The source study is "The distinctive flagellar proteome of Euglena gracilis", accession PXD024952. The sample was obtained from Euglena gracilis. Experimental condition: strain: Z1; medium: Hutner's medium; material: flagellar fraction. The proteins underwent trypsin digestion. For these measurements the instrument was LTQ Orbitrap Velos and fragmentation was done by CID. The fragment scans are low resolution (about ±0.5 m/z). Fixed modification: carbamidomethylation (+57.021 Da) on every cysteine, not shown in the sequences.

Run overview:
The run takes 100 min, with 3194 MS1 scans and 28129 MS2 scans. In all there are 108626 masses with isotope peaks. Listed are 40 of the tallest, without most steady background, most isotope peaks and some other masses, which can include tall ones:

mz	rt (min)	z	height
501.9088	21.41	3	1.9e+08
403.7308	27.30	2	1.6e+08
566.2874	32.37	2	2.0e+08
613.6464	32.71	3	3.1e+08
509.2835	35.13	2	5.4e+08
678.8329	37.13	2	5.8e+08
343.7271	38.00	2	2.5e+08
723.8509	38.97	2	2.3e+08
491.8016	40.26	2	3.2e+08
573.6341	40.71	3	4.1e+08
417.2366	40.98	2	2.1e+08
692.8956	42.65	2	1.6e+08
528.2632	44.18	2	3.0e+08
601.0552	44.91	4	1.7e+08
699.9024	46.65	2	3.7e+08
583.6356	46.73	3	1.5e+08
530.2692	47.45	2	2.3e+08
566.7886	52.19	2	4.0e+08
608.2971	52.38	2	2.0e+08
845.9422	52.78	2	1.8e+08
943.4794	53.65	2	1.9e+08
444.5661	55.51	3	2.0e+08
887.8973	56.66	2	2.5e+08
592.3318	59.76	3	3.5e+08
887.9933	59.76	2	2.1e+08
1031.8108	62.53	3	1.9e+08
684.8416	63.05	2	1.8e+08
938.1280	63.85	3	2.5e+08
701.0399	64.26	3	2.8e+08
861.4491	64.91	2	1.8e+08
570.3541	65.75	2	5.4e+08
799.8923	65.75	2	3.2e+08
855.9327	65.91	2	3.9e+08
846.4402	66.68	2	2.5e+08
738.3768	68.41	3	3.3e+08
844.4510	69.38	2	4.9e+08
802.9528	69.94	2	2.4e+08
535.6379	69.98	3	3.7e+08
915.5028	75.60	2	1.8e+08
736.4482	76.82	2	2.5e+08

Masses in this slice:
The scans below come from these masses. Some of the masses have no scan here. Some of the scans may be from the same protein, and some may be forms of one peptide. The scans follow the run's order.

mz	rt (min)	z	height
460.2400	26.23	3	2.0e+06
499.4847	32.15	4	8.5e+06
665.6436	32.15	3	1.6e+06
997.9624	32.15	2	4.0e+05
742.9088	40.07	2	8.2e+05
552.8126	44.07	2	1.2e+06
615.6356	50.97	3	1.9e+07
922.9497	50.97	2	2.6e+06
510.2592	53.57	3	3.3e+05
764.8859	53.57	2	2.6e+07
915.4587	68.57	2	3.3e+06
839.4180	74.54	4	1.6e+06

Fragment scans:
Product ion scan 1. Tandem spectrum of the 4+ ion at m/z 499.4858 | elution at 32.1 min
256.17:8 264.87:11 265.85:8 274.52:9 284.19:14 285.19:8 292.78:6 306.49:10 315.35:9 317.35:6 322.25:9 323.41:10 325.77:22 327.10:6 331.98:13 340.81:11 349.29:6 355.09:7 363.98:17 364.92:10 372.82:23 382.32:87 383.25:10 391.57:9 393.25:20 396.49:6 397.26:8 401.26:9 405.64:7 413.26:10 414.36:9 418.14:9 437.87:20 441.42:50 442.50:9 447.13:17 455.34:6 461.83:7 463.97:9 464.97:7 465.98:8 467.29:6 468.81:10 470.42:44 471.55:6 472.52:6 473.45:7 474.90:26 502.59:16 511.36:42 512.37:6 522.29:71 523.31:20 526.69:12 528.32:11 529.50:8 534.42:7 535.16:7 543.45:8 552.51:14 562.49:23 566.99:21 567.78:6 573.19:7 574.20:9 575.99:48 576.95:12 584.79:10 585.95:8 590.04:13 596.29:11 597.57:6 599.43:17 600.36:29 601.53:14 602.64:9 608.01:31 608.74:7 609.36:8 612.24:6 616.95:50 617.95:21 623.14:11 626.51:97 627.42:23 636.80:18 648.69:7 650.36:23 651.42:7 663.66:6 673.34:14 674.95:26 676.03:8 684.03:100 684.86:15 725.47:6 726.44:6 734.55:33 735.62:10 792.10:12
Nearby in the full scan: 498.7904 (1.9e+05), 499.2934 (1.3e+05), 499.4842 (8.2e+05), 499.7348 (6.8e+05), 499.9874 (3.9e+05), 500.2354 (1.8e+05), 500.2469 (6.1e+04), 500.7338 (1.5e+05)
Peak labels: 264.87: b4(2+) | 315.35: b5(2+) | 322.25: y2 | 372.82: b6(2+) | 382.32: y6(2+) | 393.25: y3 | 413.26: b3 | 511.36: y8(2+) | 522.29: y4 | 523.31: y4 iso1 | 528.32: b4 | 552.51: b9(2+) | 575.99: y9(2+) | 608.01: b15(3+) or b10-H2O(2+) | 616.95: b10(2+) | 626.51: y10(2+) | 650.36: y5 | 651.42: y5 iso1 | 673.34: b11(2+) | 684.03: y11(2+) | 734.55: y12(2+) | 792.10: y13(2+)
Proposed sequence: KM[+15.9949]HDTDTEEEIKEAFR
Match confidence: secure, 98%
Source protein: Calmodulin (P11118, Euglena gracilis)

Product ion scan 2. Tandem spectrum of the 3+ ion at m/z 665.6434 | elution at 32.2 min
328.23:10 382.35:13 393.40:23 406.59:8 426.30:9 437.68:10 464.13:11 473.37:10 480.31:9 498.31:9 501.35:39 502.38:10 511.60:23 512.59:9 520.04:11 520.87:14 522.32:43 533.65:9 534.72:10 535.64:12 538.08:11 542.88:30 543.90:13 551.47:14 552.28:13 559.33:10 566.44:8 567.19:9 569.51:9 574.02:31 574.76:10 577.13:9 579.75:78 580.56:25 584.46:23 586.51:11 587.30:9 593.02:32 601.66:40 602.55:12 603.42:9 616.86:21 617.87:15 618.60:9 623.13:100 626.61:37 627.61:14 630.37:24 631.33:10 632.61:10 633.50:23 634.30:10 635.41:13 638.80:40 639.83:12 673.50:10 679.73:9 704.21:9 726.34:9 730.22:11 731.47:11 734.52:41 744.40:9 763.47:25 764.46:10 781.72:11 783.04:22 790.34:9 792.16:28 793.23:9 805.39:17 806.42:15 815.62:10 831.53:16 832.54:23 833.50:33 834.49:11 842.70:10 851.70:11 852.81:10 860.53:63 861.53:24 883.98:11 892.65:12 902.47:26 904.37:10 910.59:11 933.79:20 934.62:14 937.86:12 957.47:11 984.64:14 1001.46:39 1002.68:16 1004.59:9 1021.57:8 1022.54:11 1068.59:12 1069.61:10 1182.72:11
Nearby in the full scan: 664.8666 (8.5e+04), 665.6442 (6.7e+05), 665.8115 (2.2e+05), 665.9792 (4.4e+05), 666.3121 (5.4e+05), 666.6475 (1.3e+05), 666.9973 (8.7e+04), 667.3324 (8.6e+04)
The same neutral mass as scan 1, at another charge and at about the same time. Shared peaks include scan 1's b10(2+), b11(2+), y3, y4, y8(2+), y10(2+), y12(2+) and y13(2+).
Peak labels: 393.40: y3 | 511.60: y8(2+) | 522.32: y4 | 574.02: y14(3+) | 616.86: b10(2+) | 623.13: y15(3+) | 626.61: y10(2+) | 673.50: b11(2+) | 734.52: y12(2+) | 744.40: b6 | 763.47: y6 | 764.46: y6 iso1 | 792.16: y13(2+) | 860.53: y14(2+) | 892.65: y7 | 1021.57: y8
Proposed sequence: KM[+15.9949]HDTDTEEEIKEAFR
Match confidence: secure, 99%
Source protein: Calmodulin (P11118, Euglena gracilis)

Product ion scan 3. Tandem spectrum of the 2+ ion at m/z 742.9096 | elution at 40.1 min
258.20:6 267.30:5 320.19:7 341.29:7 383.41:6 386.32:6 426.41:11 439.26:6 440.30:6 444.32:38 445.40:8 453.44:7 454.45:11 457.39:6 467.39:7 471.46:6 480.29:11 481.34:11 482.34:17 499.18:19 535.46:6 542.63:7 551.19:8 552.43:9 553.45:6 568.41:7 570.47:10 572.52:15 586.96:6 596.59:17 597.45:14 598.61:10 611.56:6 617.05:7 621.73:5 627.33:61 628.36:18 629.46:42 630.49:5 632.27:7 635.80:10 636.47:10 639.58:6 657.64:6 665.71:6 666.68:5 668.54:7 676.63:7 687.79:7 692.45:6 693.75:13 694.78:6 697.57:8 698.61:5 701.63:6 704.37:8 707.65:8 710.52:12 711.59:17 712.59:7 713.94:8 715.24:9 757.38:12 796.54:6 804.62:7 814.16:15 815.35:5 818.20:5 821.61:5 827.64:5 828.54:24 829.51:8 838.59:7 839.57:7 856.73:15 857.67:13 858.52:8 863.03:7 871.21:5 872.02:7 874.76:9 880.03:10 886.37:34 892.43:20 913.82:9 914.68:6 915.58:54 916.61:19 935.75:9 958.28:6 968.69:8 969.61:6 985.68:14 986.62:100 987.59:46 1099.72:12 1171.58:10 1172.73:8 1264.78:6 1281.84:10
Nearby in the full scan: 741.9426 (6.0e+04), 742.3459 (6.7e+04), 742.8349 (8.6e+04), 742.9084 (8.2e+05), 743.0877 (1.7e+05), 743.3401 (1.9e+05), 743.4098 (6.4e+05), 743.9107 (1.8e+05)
Peak labels: 386.32: b4 | 457.39: y5-H2O | 471.46: a5 | 482.34: b5-NH3 | 552.43: b6-H2O | 570.47: b6 | 572.52: y6 | 629.46: y7 | 630.49: y7 iso1 | 639.58: b7-H2O | 710.52: b8-H2O | 757.38: y8 | 828.54: y9 | 829.51: y9 iso1 | 838.59: b9-H2O | 915.58: y10 | 916.61: y10 iso1 | 968.69: y11-H2O | 986.62: y11 | 987.59: y11 iso1 | 1099.72: y12 | 1264.78: b14-NH3 | 1281.84: b14
Proposed sequence: LGTNIASAQGPTGLGK
Match confidence: secure, 99%
Source protein: Photosystem II CP43 reaction center protein (psbC, P05700, Euglena gracilis)

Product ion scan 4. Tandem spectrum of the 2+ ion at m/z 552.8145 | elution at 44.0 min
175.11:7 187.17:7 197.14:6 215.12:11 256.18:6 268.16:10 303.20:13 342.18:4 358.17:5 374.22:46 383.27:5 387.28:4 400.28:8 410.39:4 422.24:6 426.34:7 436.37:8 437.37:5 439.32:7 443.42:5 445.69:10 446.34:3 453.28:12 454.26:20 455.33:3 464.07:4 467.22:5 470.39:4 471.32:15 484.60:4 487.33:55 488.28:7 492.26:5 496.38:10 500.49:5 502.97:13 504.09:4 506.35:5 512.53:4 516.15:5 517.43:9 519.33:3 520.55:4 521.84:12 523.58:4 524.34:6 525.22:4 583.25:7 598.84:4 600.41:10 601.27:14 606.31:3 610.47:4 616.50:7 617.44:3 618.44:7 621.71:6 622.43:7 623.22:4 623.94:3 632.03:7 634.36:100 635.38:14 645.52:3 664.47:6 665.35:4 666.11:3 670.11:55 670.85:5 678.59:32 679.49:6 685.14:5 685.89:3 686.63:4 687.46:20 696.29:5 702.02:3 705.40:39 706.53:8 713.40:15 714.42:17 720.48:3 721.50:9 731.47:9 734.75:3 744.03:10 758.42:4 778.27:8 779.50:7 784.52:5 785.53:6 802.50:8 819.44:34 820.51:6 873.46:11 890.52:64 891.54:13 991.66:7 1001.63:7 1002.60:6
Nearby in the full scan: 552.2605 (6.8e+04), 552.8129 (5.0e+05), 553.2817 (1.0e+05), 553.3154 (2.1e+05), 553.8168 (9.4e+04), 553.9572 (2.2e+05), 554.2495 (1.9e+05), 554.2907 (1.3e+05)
Peak labels: -
Proposed sequence: unknown

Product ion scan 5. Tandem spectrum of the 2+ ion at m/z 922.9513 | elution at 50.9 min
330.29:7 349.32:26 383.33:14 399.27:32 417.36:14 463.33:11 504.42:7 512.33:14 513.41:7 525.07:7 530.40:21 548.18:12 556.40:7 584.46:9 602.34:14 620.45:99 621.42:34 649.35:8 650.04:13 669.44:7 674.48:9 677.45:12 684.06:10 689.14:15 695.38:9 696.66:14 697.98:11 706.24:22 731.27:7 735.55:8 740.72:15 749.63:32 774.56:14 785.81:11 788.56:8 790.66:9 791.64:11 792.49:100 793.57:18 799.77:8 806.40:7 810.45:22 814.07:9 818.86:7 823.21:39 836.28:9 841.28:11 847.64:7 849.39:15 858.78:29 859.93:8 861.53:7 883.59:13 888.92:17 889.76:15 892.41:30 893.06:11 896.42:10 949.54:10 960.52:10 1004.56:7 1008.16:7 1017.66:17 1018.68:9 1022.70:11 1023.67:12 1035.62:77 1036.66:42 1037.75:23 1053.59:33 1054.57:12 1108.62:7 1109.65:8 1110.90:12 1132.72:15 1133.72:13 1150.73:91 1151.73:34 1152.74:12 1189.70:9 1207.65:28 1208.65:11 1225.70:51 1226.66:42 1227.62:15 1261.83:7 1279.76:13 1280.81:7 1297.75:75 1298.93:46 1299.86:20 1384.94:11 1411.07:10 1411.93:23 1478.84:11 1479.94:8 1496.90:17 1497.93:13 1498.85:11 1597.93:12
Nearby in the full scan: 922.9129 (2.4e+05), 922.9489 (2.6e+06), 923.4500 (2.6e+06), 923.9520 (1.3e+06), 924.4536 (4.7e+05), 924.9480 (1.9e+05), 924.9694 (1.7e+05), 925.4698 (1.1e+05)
Peak labels: 330.29: b3-H2O | 349.32: y3 | 417.36: b4-H2O | 530.40: b5-H2O | 620.45: y6 | 621.42: y6 iso1 | 677.45: b6-H2O | 695.38: b6 | 706.24: y13(2+) | 735.55: y7 | 749.63: y14(2+) | 792.49: y8 | 793.57: y8 iso1 | 810.45: b7 | 823.21: y15(2+) | 858.78: y16(2+) | 1017.66: y10-H2O | 1018.68: y10-H2O iso1 | 1035.62: y10 | 1036.66: y10 iso1 | 1053.59: b9 | 1054.57: b9 iso1 | 1150.73: y11 | 1151.73: y11 iso1 | 1207.65: b11-H2O | 1225.70: b11 | 1226.66: b11 iso1 | 1279.76: y12-H2O | 1280.81: y12-H2O iso1 | 1297.75: y12 | 1298.93: y12 iso1 | 1478.84: b14-H2O | 1479.94: b14-H2O iso1 | 1496.90: b14 | 1597.93: b15
Proposed sequence: EAFSLFDKDGDGTITTK
Match confidence: secure, 99%
Source protein: Calmodulin (P11118, Euglena gracilis)

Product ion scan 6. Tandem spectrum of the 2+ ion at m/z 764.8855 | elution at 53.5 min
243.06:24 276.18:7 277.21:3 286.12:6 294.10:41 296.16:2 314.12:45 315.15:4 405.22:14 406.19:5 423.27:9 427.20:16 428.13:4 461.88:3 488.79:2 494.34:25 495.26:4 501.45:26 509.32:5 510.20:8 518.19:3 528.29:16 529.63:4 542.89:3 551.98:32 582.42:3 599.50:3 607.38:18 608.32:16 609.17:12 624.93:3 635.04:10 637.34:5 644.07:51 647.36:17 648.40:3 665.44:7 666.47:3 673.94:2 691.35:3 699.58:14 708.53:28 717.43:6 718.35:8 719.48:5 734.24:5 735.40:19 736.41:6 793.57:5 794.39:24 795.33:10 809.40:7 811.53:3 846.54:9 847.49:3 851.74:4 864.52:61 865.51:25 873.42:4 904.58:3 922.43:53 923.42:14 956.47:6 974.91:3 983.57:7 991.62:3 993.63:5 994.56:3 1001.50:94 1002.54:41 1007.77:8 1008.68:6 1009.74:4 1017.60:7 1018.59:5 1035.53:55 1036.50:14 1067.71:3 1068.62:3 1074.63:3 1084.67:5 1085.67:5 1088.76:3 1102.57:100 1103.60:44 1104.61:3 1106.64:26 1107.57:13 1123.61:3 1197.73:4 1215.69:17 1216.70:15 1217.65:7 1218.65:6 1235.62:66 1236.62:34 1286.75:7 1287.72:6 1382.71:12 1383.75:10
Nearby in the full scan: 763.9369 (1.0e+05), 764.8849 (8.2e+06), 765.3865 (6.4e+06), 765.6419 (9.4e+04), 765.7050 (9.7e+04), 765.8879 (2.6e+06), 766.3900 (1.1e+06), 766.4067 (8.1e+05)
Peak labels: 243.06: b2 | 276.18: y2-H2O | 286.12: a3 | 294.10: y2 | 296.16: b3-H2O | 314.12: b3 | 405.22: y3-H2O | 423.27: y3 | 427.20: b4 | 428.13: b4 iso1 | 494.34: y4 | 495.26: y4 iso1 | 501.45: y8(2+) | 510.20: b5-H2O | 528.29: b5 | 551.98: y9(2+) | 607.38: y5 | 635.04: y11-H2O(2+) | 637.34: a6 | 644.07: y11(2+) | 647.36: b6-H2O | 648.40: b6-H2O iso1 | 665.44: b6 | 666.47: b6 iso1 | 699.58: y12-H2O(2+) | 708.53: y12(2+) | 717.43: y6-H2O | 718.35: y6-NH3 | 735.40: y6 | 736.41: y6 iso1 | 794.39: b7 | 795.33: b7 iso1 | 846.54: y7-H2O | 864.52: y7 | 865.51: y7 iso1 | 922.43: b8 | 923.42: b8 iso1 | 983.57: y8-H2O | 1001.50: y8 | 1002.54: y8 iso1 | 1017.60: b9-H2O | 1035.53: b9 | 1036.50: b9 iso1 | 1102.57: y9 | 1103.60: y9 iso1 | 1106.64: b10 | 1107.57: b10 iso1 | 1197.73: y10-H2O | 1215.69: y10 | 1216.70: y10 iso1 | 1235.62: b11 | 1236.62: b11 iso1 | 1286.75: y11 | 1287.72: y11 iso1 | 1382.71: b12 | 1383.75: b12 iso1
Proposed sequence: [+42.0106]-AEALTHEQIAEFK
Match confidence: secure, 99%
Source protein: Calmodulin (P11118, Euglena gracilis)

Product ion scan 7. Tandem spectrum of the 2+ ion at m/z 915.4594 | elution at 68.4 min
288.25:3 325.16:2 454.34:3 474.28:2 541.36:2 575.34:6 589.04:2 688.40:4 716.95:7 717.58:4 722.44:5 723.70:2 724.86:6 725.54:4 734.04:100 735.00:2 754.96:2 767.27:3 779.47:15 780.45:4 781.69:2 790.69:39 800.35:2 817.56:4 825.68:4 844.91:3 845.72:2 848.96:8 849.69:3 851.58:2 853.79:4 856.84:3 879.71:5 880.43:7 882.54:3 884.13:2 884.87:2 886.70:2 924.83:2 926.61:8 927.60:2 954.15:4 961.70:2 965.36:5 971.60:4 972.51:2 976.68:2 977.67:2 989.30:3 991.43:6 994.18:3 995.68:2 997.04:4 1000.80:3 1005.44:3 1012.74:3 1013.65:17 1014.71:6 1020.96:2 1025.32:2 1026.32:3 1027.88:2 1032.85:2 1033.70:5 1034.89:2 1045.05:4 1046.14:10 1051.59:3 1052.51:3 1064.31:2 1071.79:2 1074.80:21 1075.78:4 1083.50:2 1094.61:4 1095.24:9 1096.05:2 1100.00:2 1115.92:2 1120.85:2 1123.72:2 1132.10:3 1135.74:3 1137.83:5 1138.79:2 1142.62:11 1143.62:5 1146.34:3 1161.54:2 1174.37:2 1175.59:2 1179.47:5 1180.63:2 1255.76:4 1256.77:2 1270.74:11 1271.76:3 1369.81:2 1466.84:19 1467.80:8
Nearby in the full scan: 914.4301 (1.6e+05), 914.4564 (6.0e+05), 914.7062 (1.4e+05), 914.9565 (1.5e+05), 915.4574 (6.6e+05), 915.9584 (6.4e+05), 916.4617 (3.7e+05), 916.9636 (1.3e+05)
Peak labels: -
Proposed sequence: no reliable match

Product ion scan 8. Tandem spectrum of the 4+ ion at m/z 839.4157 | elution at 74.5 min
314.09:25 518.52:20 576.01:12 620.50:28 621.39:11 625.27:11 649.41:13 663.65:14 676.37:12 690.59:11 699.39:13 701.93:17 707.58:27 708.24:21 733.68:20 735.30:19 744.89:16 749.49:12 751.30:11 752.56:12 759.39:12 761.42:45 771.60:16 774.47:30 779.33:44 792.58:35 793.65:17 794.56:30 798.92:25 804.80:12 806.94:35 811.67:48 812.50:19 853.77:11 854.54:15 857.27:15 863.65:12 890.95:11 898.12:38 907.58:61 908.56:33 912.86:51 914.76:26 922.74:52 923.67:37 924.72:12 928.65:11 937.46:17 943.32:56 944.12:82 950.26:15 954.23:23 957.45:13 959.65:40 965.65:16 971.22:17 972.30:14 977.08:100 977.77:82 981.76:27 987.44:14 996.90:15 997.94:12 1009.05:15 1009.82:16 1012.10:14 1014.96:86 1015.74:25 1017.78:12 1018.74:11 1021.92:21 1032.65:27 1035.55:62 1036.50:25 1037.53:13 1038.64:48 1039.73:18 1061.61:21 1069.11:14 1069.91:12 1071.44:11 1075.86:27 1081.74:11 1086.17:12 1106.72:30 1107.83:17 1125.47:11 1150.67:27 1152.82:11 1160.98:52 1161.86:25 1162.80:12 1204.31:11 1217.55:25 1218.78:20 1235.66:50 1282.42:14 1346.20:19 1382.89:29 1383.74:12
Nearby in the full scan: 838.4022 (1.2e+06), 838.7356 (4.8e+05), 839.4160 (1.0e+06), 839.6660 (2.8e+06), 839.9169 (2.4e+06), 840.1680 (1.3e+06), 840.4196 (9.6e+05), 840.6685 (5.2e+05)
Compared with scan 6, this peptide measures about 1825.88 Da heavier. The peaks in common include scan 6's b7, b10, b11 and b12.
Peak labels: 518.52: b9(2+) or y10(2+) | 620.50: y6 | 621.39: y6 iso1 | 792.58: y8 | 793.65: y8 iso1 | 794.56: b7 | 907.58: y9 | 908.56: y9 iso1 | 912.86: b24(3+) | 943.32: y25(3+) | 977.08: y26(3+) | 987.44: y18(2+) | 1014.96: y27(3+) | 1035.55: y10 or b9 | 1038.64: y28(3+) | 1106.72: b10 | 1107.83: b10 iso1 | 1125.47: y20(2+) | 1150.67: y11 | 1160.98: y21(2+) or b20(2+) | 1217.55: y22(2+) | 1235.66: b11 | 1282.42: b22(2+) | 1382.89: b12 | 1383.74: b12 iso1
Proposed sequence: [+42.0106]-AEALTHEQIAEFKEAFSLFDKDGDGTITTK
Match confidence: secure, 99%
Source protein: Calmodulin (P11118, Euglena gracilis)

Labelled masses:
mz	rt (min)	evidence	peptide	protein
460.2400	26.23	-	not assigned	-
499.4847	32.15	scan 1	KM[+15.9949]HDTDTEEEIKEAFR	Calmodulin (P11118)
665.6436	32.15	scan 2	KM[+15.9949]HDTDTEEEIKEAFR	Calmodulin (P11118)
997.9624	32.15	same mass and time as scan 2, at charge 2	KM[+15.9949]HDTDTEEEIKEAFR	Calmodulin (P11118)
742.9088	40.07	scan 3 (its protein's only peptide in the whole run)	LGTNIASAQGPTGLGK	psbC (rests on one peptide)
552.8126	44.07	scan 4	not assigned	-
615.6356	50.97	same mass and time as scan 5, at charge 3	EAFSLFDKDGDGTITTK	Calmodulin (P11118)
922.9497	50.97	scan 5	EAFSLFDKDGDGTITTK	Calmodulin (P11118)
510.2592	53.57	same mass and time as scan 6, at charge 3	[+42.0106]-AEALTHEQIAEFK	Calmodulin (P11118)
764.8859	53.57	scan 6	[+42.0106]-AEALTHEQIAEFK	Calmodulin (P11118)
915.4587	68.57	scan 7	not assigned	-
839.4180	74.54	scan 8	[+42.0106]-AEALTHEQIAEFKEAFSLFDKDGDGTITTK	Calmodulin (P11118)

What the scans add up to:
- Scans 1, 2, 5, 6 and 8: 4 peptides of Calmodulin (P11118, Euglena gracilis). These scans cover residues 2-31 and 76-91 of its 149 residues.